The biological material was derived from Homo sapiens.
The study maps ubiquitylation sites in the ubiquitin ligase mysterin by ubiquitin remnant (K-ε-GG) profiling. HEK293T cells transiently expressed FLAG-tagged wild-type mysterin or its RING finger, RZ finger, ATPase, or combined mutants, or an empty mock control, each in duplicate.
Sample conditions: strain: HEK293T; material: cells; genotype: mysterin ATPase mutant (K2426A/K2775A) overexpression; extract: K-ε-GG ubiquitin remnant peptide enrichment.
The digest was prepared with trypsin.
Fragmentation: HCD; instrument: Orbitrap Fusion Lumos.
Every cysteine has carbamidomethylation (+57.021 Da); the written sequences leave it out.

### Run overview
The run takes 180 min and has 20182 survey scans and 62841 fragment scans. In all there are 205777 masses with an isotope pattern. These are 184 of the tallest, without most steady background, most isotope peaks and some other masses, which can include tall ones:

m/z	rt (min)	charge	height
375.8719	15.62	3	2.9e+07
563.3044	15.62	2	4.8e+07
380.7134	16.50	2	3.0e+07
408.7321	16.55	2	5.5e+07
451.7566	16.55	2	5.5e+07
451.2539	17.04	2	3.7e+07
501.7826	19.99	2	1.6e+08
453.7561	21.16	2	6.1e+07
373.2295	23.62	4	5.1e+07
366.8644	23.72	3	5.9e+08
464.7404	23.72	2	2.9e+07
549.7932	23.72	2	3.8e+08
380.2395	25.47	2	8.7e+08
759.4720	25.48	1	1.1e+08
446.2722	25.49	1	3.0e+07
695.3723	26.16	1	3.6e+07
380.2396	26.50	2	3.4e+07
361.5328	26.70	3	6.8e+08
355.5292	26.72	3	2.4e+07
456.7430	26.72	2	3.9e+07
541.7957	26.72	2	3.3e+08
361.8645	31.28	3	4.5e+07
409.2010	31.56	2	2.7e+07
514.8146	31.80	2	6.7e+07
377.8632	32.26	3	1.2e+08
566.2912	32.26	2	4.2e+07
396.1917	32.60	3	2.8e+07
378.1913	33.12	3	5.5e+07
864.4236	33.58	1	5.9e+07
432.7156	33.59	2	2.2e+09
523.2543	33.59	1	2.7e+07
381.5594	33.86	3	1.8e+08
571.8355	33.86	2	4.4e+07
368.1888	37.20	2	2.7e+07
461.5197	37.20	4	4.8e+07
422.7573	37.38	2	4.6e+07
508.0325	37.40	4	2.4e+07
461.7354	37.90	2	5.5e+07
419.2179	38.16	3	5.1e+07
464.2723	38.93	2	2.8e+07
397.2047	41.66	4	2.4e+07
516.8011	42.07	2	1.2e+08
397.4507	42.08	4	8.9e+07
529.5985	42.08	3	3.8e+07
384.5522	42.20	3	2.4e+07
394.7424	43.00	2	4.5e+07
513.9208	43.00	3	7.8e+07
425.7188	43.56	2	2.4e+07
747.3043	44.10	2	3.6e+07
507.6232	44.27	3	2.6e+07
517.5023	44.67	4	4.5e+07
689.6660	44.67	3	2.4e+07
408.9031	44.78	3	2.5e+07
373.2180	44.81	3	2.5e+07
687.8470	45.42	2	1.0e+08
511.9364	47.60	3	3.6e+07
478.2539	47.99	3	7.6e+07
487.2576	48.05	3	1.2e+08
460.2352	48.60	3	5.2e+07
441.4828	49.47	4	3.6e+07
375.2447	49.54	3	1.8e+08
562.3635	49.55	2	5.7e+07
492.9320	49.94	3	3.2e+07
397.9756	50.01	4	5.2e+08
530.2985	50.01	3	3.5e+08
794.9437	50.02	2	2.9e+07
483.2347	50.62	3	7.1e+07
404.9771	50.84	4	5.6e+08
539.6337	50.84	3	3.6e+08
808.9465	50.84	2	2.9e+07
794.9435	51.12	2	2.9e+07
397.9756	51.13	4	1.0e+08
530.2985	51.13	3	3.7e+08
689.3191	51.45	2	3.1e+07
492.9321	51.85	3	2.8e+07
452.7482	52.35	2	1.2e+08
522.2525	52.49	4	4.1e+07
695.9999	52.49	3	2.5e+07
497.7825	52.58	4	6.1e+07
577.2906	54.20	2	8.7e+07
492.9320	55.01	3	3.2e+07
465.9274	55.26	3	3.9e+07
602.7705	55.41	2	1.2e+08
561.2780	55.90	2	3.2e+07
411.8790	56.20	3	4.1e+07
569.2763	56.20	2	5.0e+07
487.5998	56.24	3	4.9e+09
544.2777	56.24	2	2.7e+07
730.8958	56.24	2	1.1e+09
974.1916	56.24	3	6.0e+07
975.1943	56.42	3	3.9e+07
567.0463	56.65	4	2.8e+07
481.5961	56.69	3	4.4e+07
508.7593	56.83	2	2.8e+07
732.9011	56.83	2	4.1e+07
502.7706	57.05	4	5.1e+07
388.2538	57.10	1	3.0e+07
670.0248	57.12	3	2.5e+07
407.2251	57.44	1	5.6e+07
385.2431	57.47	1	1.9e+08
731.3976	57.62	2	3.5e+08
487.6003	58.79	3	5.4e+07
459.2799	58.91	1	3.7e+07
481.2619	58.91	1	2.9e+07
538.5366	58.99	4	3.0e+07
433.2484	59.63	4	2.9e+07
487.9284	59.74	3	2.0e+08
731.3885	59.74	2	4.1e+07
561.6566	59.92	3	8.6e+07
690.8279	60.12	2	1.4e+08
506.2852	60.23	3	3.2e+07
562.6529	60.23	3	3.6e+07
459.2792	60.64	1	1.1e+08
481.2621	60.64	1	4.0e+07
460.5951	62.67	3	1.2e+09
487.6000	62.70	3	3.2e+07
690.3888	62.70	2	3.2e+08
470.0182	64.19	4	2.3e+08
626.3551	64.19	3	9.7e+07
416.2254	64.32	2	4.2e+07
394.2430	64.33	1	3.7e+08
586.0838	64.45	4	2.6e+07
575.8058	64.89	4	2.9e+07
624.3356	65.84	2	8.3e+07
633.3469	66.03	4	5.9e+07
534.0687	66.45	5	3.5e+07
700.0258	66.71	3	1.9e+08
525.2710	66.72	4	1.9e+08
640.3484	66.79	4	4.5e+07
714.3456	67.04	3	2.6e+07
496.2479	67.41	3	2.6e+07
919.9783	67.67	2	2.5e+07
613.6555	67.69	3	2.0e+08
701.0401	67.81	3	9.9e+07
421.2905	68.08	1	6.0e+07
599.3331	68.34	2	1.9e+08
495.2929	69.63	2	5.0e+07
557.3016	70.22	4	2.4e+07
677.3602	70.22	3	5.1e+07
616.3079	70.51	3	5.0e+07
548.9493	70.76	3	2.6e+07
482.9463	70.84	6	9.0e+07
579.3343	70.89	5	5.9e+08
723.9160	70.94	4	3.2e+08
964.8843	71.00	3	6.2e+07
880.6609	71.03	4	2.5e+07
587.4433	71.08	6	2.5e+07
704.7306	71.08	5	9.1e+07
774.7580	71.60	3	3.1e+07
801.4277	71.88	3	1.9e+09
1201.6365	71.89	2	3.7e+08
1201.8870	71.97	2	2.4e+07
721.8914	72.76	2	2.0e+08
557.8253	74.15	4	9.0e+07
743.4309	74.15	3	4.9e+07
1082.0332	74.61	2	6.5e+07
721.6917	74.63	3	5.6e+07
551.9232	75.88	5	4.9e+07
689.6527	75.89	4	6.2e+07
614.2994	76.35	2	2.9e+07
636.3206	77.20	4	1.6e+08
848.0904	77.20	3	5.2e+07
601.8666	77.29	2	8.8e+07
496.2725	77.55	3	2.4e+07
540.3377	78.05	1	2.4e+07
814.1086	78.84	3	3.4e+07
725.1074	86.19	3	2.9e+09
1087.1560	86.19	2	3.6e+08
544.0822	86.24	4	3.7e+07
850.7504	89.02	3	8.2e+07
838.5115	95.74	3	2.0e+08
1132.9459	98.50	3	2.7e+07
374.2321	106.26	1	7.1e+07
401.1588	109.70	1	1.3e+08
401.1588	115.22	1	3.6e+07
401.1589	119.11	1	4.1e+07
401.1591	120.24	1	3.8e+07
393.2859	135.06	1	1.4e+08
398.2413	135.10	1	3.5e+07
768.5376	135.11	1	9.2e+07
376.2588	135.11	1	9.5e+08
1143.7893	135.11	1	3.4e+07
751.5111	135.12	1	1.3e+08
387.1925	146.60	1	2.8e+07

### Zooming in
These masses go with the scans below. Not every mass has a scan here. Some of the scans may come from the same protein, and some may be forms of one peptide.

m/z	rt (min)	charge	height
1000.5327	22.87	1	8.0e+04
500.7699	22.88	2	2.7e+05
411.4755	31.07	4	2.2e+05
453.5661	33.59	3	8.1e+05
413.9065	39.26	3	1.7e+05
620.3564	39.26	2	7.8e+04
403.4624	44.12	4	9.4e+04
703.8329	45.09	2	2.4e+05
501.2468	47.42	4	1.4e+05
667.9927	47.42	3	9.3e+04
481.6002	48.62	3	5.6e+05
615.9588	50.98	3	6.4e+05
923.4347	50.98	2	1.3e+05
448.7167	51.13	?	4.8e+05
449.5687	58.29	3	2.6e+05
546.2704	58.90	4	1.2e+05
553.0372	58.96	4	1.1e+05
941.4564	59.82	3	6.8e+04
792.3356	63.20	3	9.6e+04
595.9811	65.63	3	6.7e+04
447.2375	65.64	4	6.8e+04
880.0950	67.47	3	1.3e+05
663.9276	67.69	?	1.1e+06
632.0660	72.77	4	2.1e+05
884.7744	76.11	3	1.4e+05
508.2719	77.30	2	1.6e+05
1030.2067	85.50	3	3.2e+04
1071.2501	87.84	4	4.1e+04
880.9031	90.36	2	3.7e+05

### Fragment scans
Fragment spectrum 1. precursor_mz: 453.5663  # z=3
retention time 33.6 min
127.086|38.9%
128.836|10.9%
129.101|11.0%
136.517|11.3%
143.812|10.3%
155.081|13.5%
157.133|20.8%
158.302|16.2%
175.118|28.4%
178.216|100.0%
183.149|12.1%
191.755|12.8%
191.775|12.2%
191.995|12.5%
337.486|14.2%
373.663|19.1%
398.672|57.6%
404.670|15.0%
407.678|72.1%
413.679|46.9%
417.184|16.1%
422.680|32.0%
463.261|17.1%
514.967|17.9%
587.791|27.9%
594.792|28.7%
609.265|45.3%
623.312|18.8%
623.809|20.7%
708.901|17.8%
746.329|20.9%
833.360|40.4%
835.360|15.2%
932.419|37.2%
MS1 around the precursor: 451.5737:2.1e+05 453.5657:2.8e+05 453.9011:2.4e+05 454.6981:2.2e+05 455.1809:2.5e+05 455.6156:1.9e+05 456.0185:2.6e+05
Assigned peaks: 175.118 -> y1 +R | 609.265 -> y5 | 746.329 -> y6 +H | 373.663 -> y6^2+ | 833.360 -> y7 +S | 417.184 -> y7^2+ | 932.419 -> y8 +V | 587.791 -> y9^2+ +K(gg) | 623.312 -> y10^2+ +A | 157.133 -> a2 | 623.809 -> y10^2+ M+1
Leading candidate: LAK(gg)VSHMTSDR - 99%

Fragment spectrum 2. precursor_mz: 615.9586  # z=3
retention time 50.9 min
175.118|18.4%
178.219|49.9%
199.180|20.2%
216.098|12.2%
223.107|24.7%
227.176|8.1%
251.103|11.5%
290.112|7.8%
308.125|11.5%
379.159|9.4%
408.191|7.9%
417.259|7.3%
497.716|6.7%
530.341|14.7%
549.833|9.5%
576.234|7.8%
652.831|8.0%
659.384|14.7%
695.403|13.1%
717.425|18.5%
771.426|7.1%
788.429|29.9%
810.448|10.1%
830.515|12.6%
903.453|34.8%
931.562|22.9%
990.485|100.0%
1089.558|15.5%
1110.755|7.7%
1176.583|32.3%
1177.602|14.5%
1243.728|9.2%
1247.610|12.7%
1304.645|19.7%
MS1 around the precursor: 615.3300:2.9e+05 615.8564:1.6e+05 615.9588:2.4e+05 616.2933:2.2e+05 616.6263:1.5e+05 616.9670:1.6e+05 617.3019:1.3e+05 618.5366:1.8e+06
Assigned peaks: 175.118 -> y1 +R | 417.259 -> y2 +K(gg) | 530.341 -> y3 +L | 659.384 -> y4 +E | 788.429 -> y5 +E | 903.453 -> y6 +D | 990.485 -> y7 +S | 1089.558 -> y8 +V | 1176.583 -> y9 +S | 1247.610 -> y10 +A | 1304.645 -> y11 +G | 652.831 -> y11^2+ | 251.103 -> b2 +YS | 308.125 -> b3 +G | 379.159 -> b4 +A | 290.112 -> b3-H2O | 223.107 -> a2 | 216.098 -> internal SGA
Leading candidate: YSGAYGASVSDEELK(gg)R - 99%

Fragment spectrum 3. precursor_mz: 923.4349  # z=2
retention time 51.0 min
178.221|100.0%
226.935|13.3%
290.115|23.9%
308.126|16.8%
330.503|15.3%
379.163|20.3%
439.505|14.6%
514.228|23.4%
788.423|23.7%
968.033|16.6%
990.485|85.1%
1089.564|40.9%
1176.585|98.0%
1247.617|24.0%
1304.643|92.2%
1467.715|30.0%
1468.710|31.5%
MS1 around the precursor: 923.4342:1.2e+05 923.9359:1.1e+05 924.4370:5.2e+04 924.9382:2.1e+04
The same neutral mass as scan 2, at another charge and at about the same time. Shared peaks include scan 2's b3, b4, y5, y7, y8, y9, y10 and y11.
Assigned peaks: 788.423 -> y5 | 990.485 -> y7 +SD | 1089.564 -> y8 +V | 1176.585 -> y9 +S | 1247.617 -> y10 +A | 1304.643 -> y11 +G | 1467.715 -> y12 +Y | 308.126 -> b3 +YSG | 379.163 -> b4 +A | 290.115 -> b3-H2O | 1468.710 -> y12 M+1
Leading candidate: YSGAYGASVSDEELK(gg)R - 99%

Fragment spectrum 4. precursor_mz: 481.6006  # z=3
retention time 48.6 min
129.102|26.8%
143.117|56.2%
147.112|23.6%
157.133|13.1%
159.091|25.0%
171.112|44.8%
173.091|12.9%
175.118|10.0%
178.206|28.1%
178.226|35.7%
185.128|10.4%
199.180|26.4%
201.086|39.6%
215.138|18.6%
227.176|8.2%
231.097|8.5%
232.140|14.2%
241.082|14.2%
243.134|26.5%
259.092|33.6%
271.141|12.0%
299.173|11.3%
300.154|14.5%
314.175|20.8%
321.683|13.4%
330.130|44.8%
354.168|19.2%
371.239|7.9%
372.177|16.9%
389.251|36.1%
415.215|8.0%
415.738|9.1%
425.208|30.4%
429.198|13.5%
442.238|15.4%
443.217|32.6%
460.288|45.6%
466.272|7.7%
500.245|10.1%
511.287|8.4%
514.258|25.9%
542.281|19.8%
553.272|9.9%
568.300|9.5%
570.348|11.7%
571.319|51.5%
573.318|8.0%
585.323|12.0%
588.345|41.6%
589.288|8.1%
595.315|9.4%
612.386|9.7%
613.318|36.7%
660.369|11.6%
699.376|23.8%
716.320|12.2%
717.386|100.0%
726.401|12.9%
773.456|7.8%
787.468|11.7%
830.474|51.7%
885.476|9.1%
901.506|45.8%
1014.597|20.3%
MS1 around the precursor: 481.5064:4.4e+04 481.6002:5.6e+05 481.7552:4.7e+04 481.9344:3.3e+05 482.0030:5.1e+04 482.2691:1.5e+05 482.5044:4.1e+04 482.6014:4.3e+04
Assigned peaks: 147.112 -> y1 +K | 389.251 -> y2 +K(gg) | 460.288 -> y3 +A | 588.345 -> y4 +Q | 717.386 -> y5 +E | 830.474 -> y6 +L | 415.738 -> y6^2+ | 901.506 -> y7 +A | 1014.597 -> y8 +L | 171.112 -> b2 +VA | 300.154 -> b3 +E | 429.198 -> b4 +E | 542.281 -> b5 +L | 613.318 -> b6 +A | 726.401 -> b7 +L | 129.102 -> y1-H2O | 371.239 -> y2-H2O | 571.319 -> y4-NH3 | 699.376 -> y5-H2O | 595.315 -> b6-H2O | 143.117 -> a2 | 585.323 -> a6 | 157.133 -> internal LA-CO | 173.091 -> internal AE-CO | 185.128 -> internal LA | 201.086 -> internal AE | 215.138 -> internal EL-CO | 231.097 -> internal EE-CO | 241.082 -> internal EE-H2O | 243.134 -> internal EL | 259.092 -> internal EE | 330.130 -> internal AEE | 354.168 -> internal EEL-H2O | 372.177 -> internal EEL | 442.238 -> internal QAK(gg)
Leading candidate: VAEELALEQAK(gg)K - 99%

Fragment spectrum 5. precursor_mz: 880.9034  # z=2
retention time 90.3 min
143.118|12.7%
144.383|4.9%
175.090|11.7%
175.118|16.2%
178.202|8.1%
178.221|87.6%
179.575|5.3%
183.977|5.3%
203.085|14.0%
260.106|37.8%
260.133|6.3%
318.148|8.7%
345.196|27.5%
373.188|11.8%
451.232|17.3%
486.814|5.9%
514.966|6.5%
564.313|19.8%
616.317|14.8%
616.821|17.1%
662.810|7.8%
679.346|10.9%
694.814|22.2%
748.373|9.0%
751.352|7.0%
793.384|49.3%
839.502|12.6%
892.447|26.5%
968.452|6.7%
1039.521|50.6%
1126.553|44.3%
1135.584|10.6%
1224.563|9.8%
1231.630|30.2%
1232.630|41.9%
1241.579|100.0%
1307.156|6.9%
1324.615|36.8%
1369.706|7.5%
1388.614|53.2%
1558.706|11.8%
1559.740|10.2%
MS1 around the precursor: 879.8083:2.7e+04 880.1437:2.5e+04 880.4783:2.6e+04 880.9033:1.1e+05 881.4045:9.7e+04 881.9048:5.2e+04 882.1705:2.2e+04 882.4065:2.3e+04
Assigned peaks: none made
Leading candidate: no peptide assigned

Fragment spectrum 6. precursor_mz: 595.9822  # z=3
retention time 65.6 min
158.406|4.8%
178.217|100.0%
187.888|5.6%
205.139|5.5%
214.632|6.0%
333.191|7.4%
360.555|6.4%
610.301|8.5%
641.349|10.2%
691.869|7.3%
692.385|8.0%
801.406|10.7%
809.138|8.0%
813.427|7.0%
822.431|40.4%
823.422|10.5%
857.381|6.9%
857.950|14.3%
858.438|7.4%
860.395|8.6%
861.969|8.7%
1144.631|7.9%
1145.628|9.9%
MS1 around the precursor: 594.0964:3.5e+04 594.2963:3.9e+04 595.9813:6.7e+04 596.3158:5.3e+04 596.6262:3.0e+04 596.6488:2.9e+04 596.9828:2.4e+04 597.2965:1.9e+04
Assigned peaks: 333.191 -> y2 +WK | 1144.631 -> y8 | 641.349 -> y9^2+ +H | 691.869 -> y10^2+ +T | 822.431 -> y13^2+ +GGF | 857.950 -> y14^2+ +A | 813.427 -> y13-H2O^2+ | 1145.628 -> y8 M+1
Leading candidate: AAGGFTHDELLK(gg)VWK - 85%; AAGGFTHDELLKVWK(gg) - 5%
Positional isomers that this scan does not fully resolve.

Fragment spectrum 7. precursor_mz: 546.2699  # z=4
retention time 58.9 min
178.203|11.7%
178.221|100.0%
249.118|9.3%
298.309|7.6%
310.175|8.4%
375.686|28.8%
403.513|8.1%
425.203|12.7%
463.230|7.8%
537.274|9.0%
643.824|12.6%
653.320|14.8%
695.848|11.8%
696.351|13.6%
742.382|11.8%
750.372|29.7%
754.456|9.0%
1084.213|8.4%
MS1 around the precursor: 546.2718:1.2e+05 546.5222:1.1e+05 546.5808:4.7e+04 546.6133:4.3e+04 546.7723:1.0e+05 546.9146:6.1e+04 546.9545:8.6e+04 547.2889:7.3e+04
Assigned peaks: 425.203 -> y3 +YDK | 653.320 -> y5 +EV | 750.372 -> y6 +P | 375.686 -> y6^2+ | 754.456 -> b5
Leading candidate: LREK(gg)LGCQDAFPEVYDK - 90%

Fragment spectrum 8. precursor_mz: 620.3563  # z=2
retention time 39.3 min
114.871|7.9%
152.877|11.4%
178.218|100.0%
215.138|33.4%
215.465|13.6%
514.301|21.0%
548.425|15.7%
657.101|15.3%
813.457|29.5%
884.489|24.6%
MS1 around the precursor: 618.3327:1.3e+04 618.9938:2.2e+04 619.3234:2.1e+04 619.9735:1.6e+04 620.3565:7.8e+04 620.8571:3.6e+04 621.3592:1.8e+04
Assigned peaks: 514.301 -> y5 | 813.457 -> y7 +GK(gg) | 884.489 -> y8 +A | 215.138 -> a2
Leading candidate: EILAGK(gg)PAAQK - 90%

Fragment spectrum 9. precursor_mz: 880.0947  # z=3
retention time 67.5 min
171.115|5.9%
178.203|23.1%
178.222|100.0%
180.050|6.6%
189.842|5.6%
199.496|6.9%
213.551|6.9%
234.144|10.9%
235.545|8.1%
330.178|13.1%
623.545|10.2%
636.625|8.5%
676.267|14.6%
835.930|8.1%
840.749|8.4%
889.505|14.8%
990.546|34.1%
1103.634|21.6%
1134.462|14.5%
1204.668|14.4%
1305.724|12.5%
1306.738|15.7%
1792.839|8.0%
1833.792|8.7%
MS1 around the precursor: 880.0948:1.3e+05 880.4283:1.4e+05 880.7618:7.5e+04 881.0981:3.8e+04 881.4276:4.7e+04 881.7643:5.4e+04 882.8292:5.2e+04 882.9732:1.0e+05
Assigned peaks: 234.144 -> y2 +SK | 889.505 -> y8 | 990.546 -> y9 +T | 1103.634 -> y10 +L | 1204.668 -> y11 +T | 1305.724 -> y12 +T | 330.178 -> b2 +SK(gg) | 676.267 -> b5 +ADC | 1134.462 -> b9 | 1833.792 -> b16-NH3 | 1306.738 -> y12 M+1
Leading candidate: SK(gg)ADCPTMEAQTTLTTNDIVISK - 90%

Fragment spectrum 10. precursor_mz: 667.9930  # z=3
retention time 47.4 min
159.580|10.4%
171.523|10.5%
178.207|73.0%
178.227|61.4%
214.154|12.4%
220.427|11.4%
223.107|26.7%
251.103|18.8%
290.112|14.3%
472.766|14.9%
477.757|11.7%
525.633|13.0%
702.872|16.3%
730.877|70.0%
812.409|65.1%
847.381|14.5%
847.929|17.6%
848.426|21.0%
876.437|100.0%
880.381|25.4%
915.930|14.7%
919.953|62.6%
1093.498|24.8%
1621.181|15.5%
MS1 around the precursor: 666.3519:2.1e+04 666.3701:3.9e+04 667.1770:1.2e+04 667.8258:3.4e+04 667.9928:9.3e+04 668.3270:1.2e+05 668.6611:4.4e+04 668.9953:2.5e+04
Assigned peaks: 472.766 -> y6^2+ | 730.877 -> y12^2+ | 812.409 -> y13^2+ +Y | 847.929 -> y14^2+ +A | 876.437 -> y15^2+ +G | 919.953 -> y16^2+ +S | 251.103 -> b2 +YS | 290.112 -> b3-H2O | 223.107 -> a2 | 848.426 -> y14^2+ M+1
Leading candidate: YSGAYGASVSDEELK(gg)RR - 90%

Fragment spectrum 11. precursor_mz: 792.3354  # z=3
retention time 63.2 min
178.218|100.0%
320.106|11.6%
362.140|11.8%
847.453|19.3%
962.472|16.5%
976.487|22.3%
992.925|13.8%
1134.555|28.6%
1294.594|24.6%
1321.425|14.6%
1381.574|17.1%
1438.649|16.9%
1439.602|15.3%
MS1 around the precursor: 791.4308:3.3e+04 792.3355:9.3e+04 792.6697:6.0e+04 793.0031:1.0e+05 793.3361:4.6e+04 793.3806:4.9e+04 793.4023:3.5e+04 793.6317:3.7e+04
Assigned peaks: 847.453 -> y6 | 976.487 -> y7 +E | 1134.555 -> y9 +SA | 1294.594 -> y10 +C | 1438.649 -> y12 +GS | 992.925 -> y17^2+ | 320.106 -> b3 +MGM
Leading candidate: MGMACGLESGSCSAEDLK(gg)MAR - 90%

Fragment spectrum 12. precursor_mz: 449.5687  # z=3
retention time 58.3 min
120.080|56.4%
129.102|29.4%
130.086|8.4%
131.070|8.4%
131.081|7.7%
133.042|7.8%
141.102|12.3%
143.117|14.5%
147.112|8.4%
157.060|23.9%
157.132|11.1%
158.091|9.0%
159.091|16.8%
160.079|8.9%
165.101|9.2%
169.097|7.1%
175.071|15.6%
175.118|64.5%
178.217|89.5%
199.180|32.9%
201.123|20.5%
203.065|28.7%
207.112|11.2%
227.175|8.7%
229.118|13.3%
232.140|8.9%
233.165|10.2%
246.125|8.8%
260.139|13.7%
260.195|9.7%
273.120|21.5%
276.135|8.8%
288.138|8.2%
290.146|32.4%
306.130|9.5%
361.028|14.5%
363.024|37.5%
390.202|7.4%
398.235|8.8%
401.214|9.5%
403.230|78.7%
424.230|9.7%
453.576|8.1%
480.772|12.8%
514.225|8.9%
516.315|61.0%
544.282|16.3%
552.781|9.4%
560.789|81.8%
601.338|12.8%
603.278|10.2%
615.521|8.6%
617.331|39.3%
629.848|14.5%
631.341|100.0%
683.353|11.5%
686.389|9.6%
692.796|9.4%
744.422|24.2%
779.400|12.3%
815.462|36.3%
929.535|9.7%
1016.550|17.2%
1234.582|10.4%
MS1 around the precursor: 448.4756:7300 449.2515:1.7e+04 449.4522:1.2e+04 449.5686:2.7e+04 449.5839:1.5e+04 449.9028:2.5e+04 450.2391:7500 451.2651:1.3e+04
Assigned peaks: 175.118 -> y1 +R | 290.146 -> y2 +D | 403.230 -> y3 +L | 516.315 -> y4 +L | 631.341 -> y5 +D | 744.422 -> y6 +L | 815.462 -> y7 +A | 203.065 -> b2 +SD | 603.278 -> b5 +SK(gg)A | 158.091 -> y1-NH3 | 273.120 -> y2-NH3 | 514.225 -> b4-H2O | 175.071 -> a2 | 401.214 -> internal SK(gg)A
Leading candidate: SDSK(gg)ALDLLDR - 99%

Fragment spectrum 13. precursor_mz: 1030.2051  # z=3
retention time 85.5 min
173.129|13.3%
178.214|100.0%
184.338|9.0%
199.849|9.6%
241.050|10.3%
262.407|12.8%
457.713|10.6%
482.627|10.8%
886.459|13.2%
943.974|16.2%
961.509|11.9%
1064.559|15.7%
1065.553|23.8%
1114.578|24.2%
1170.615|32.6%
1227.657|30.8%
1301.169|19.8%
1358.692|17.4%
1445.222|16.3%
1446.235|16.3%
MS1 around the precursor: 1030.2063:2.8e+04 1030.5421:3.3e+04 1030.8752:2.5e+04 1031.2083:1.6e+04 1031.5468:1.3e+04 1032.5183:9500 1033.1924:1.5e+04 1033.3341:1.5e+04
Assigned peaks: none made
Leading candidate: unknown

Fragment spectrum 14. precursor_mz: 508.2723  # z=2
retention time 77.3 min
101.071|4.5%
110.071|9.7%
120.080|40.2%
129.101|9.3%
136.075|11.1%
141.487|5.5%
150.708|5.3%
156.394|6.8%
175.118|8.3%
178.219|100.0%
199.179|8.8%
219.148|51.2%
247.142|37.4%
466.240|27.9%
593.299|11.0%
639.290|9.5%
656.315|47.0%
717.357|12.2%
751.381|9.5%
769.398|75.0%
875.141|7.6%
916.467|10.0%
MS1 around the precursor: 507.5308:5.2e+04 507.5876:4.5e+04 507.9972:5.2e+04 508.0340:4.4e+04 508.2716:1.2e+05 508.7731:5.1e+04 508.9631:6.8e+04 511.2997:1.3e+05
Assigned peaks: none made
Leading candidate: no confident match

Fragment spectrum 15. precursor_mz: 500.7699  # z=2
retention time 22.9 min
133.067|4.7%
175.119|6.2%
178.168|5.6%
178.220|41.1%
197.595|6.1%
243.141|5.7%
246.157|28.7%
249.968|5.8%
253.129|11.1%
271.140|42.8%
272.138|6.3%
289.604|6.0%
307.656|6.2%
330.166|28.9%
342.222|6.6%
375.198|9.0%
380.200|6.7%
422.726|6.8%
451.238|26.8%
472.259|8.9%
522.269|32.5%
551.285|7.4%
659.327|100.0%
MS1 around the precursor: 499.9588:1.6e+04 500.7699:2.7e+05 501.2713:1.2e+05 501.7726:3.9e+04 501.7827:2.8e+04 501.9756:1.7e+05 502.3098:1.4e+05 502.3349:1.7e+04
Assigned peaks: 175.119 -> y1 +R | 246.157 -> y2 +A | 375.198 -> y3 +E | 522.269 -> y4 +F | 659.327 -> y5 +H | 330.166 -> y5^2+ | 451.238 -> y6^2+ +K(gg)
Leading candidate: VK(gg)HFEAR - 99%

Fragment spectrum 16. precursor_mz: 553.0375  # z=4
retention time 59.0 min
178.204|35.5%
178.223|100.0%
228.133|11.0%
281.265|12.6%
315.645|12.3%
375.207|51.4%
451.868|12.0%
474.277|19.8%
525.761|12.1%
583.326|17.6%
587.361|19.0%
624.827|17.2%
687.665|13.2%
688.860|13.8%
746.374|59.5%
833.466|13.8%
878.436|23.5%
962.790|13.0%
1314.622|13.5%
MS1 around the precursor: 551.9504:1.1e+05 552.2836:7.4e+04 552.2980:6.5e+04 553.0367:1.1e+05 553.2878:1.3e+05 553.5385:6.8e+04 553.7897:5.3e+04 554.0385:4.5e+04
Assigned peaks: 375.207 -> y3 +PMK | 474.277 -> y4 +V | 587.361 -> y5 +L | 525.761 -> b7^2+ | 624.827 -> b9^2+ +VV | 688.860 -> b10^2+ +Q | 746.374 -> b11^2+ +D | 228.133 -> internal VQ
Leading candidate: K(gg)LYEQHHVVQDMLVPMK - 90%

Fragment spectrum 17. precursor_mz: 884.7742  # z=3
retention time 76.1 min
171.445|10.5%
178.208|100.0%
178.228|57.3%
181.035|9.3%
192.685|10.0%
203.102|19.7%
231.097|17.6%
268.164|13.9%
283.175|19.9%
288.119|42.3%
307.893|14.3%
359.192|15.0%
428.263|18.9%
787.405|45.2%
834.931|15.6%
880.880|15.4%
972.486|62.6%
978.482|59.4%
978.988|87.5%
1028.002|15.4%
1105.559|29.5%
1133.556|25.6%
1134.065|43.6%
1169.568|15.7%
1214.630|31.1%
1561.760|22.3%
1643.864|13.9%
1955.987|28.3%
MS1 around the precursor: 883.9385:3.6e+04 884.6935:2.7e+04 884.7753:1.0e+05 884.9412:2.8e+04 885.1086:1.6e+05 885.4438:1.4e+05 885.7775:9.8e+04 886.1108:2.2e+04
Assigned peaks: 428.263 -> y4 | 787.405 -> y7 +PFD | 972.486 -> y9 +GQ | 1214.630 -> y10 +K(gg) | 1955.987 -> y17 | 978.482 -> y17^2+ | 1028.002 -> y18^2+ +V | 1133.556 -> y21^2+ +GPG | 231.097 -> b2 +TE | 288.119 -> b3 +G | 203.102 -> a2 | 978.988 -> y17^2+ M+1 | 1134.065 -> y21^2+ M+1
Leading candidate: TEGVGPGVPGEVEMVK(gg)GQPFDVGPR - 90%

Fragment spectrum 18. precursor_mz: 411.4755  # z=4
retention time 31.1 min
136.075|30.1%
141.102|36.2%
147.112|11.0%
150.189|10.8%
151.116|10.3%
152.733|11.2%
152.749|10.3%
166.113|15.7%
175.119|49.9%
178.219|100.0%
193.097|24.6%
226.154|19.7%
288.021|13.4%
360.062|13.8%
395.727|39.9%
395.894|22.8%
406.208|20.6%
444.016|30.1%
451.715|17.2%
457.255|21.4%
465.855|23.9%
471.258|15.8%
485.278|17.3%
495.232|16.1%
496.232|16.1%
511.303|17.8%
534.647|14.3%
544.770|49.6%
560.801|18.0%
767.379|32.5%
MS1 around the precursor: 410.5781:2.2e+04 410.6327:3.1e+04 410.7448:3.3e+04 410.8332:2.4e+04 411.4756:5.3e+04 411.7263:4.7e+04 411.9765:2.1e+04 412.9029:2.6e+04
Assigned peaks: 175.119 -> y1 +R | 166.113 -> y2^2+ +R | 451.715 -> y7^2+ | 495.232 -> y8^2+ +S | 544.770 -> y9^2+ +V | 406.208 -> y10^3+ +K
Leading candidate: K(gg)LAKVSHMTSDRR - 75%; KLAK(gg)VSHMTSDRR - 25%
Positional isomers that this scan does not fully resolve.

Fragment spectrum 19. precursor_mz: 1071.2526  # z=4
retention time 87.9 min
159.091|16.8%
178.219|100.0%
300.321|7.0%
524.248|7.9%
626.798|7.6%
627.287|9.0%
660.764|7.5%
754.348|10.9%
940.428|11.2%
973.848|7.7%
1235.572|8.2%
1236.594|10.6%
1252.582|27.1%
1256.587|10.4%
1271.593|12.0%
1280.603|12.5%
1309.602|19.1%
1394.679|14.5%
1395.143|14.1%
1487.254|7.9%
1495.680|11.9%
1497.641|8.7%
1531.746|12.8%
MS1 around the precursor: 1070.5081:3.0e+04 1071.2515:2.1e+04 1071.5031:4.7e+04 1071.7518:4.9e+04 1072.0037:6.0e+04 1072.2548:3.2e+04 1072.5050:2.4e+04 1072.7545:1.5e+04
Assigned peaks: 524.248 -> y4 | 754.348 -> y6 +MV | 940.428 -> y7 +W | 1252.582 -> y10 +PNT | 626.798 -> y10^2+ | 1309.602 -> y11 +G | 1495.680 -> y12 +W | 1256.587 -> b10 | 1235.572 -> y10-NH3 | 1271.593 -> b24-NH3^2+ | 159.091 -> immonium W
Leading candidate: EGTTK(gg)SEVFYPGETVVHGPGEATAVEWGPNTWMVEYGR - 60%

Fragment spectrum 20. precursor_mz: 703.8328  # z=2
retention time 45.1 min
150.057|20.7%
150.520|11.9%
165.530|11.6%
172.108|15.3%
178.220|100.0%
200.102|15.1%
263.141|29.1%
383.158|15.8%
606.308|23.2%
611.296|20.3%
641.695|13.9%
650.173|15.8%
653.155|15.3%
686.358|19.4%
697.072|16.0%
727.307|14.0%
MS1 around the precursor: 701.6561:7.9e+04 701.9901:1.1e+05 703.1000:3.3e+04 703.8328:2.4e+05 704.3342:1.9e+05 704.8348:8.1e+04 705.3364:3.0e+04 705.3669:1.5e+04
Assigned peaks: 150.057 -> y1 +M | 263.141 -> y2 +I | 200.102 -> b2 +QA | 383.158 -> b4-NH3 | 172.108 -> a2
Leading candidate: QAAEEQK(gg)TSGIM - 90%

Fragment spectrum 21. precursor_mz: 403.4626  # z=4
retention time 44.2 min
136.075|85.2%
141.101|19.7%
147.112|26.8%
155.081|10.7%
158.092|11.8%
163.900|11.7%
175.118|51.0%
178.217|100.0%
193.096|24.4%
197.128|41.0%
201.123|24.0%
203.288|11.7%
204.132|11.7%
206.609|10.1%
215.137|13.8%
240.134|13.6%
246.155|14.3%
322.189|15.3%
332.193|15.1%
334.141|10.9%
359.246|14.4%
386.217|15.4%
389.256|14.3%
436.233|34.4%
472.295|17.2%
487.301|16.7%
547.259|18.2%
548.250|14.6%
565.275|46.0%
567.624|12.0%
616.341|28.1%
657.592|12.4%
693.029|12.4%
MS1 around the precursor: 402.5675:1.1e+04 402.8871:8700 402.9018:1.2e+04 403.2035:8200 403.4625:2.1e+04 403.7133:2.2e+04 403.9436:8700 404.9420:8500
Assigned peaks: 175.118 -> y1 +R | 246.155 -> y2 +A | 359.246 -> y3 +L | 487.301 -> y4 +Q | 616.341 -> y5 +E | 158.092 -> y1-NH3 | 240.134 -> b2-NH3 | 334.141 -> internal DAF | 136.075 -> immonium Y
Leading candidate: KQDAFYK(gg)EQLAR - 75%; K(gg)QDAFYKEQLAR - 15%
Positional isomers that this scan does not fully resolve.

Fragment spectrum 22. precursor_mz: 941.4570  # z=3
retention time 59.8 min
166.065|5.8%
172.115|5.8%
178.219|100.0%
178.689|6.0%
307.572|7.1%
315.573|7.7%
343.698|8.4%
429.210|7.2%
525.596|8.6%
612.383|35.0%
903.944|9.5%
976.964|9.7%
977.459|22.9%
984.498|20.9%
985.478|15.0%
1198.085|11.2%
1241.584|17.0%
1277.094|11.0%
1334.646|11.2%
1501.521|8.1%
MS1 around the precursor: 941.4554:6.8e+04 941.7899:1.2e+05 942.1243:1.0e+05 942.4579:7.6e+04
Assigned peaks: 612.383 -> y5 | 984.498 -> y8 +PCD | 976.964 -> y17^2+ | 429.210 -> b5
Leading candidate: GVNASAQK(gg)FATDGEGYKPCDPQVIR - 50%; GVNASAQKFATDGEGYK(gg)PCDPQVIR - 5%
Positional isomers that this scan does not fully resolve.

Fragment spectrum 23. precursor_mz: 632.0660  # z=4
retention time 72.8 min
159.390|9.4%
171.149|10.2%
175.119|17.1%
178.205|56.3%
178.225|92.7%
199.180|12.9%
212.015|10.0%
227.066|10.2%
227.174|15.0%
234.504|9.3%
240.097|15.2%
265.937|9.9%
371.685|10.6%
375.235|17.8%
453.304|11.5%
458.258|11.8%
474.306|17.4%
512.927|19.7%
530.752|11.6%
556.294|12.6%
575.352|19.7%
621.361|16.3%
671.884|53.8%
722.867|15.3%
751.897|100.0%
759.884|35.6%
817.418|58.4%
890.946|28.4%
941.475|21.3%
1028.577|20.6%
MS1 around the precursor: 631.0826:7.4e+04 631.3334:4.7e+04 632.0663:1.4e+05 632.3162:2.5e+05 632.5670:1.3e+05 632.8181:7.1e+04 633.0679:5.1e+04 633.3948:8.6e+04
Assigned peaks: 175.119 -> y1 +R | 375.235 -> y3 +SL | 474.306 -> y4 +V | 575.352 -> y5 +T | 1028.577 -> y9 | 621.361 -> y11^2+ +GR | 671.884 -> y12^2+ +T | 751.897 -> y13^2+ +C | 817.418 -> y14^2+ +M | 890.946 -> y15^2+ +F | 941.475 -> y16^2+ +T | 240.097 -> b2-H2O
Leading candidate: EQGSK(gg)TFMCTGRPGWLTVSLR - 99%

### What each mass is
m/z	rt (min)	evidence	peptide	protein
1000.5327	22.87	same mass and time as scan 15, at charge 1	VK(gg)HFEAR	DHCR24
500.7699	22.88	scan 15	VK(gg)HFEAR	DHCR24
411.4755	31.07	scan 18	K(gg)LAKVSHMTSDRR (site uncertain)	STX10 (or a close relative)
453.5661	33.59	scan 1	LAK(gg)VSHMTSDR	STX10 (or a close relative)
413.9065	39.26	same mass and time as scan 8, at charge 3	EILAGK(gg)PAAQK	STX10
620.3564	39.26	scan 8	EILAGK(gg)PAAQK	STX10
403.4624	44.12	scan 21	KQDAFYK(gg)EQLAR (site uncertain)	CHCHD3
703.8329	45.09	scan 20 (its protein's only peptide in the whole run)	QAAEEQK(gg)TSGIM	COX14 (rests on one peptide)
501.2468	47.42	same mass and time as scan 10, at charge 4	YSGAYGASVSDEELK(gg)RR	CHCHD3
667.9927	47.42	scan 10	YSGAYGASVSDEELK(gg)RR	CHCHD3
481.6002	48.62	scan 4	VAEELALEQAK(gg)K	CHCHD3
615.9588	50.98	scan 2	YSGAYGASVSDEELK(gg)R	CHCHD3
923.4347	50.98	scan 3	YSGAYGASVSDEELK(gg)R	CHCHD3
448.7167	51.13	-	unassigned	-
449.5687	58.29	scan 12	SDSK(gg)ALDLLDR	MAPK3
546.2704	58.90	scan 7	LREK(gg)LGCQDAFPEVYDK	DHCR24
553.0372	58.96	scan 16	K(gg)LYEQHHVVQDMLVPMK	DHCR24
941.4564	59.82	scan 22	GVNASAQK(gg)FATDGEGYKPCDPQVIR (uncertain)	SPTBN1, if the peptide is right
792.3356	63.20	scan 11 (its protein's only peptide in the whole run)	MGMACGLESGSCSAEDLK(gg)MAR	TFDP1 (rests on one peptide)
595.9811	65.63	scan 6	AAGGFTHDELLK(gg)VWK (site uncertain)	RRP1
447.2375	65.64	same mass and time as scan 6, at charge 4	AAGGFTHDELLK(gg)VWK (site uncertain)	RRP1
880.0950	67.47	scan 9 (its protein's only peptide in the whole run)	SK(gg)ADCPTMEAQTTLTTNDIVISK	IK (rests on one peptide)
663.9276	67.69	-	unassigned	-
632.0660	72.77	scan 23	EQGSK(gg)TFMCTGRPGWLTVSLR	DHCR24
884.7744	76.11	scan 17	TEGVGPGVPGEVEMVK(gg)GQPFDVGPR	MAPK3
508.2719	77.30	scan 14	unassigned	-
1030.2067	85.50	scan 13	unassigned	-
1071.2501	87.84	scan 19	EGTTK(gg)SEVFYPGETVVHGPGEATAVEWGPNTWMVEYGR (uncertain)	SIGMAR1, if the peptide is right
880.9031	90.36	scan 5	unassigned	-

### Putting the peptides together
- Scans 1, 8 and 18: 3 peptides of Syntaxin-10 (STX10, O60499). These scans cover residues 121-131 and 215-227 of its 249 residues. 2 of the peptides could also come from a close relative.
- Scans 2, 3, 4, 10 and 21: 4 peptides of MICOS complex subunit MIC19 (CHCHD3, Q9NX63). These scans cover residues 49-77 and 136-147 of its 227 residues.
- Scans 7, 15, 16 and 23: 4 peptides of Delta(24)-sterol reductase (DHCR24, Q15392). These scans cover residues 83-103, 376-392, 445-451 and 493-509 of its 516 residues.
- Scans 12 and 17: 2 peptides of Mitogen-activated protein kinase 3 (MAPK3, P27361). These scans cover residues 17-41 and 299-309 of its 379 residues.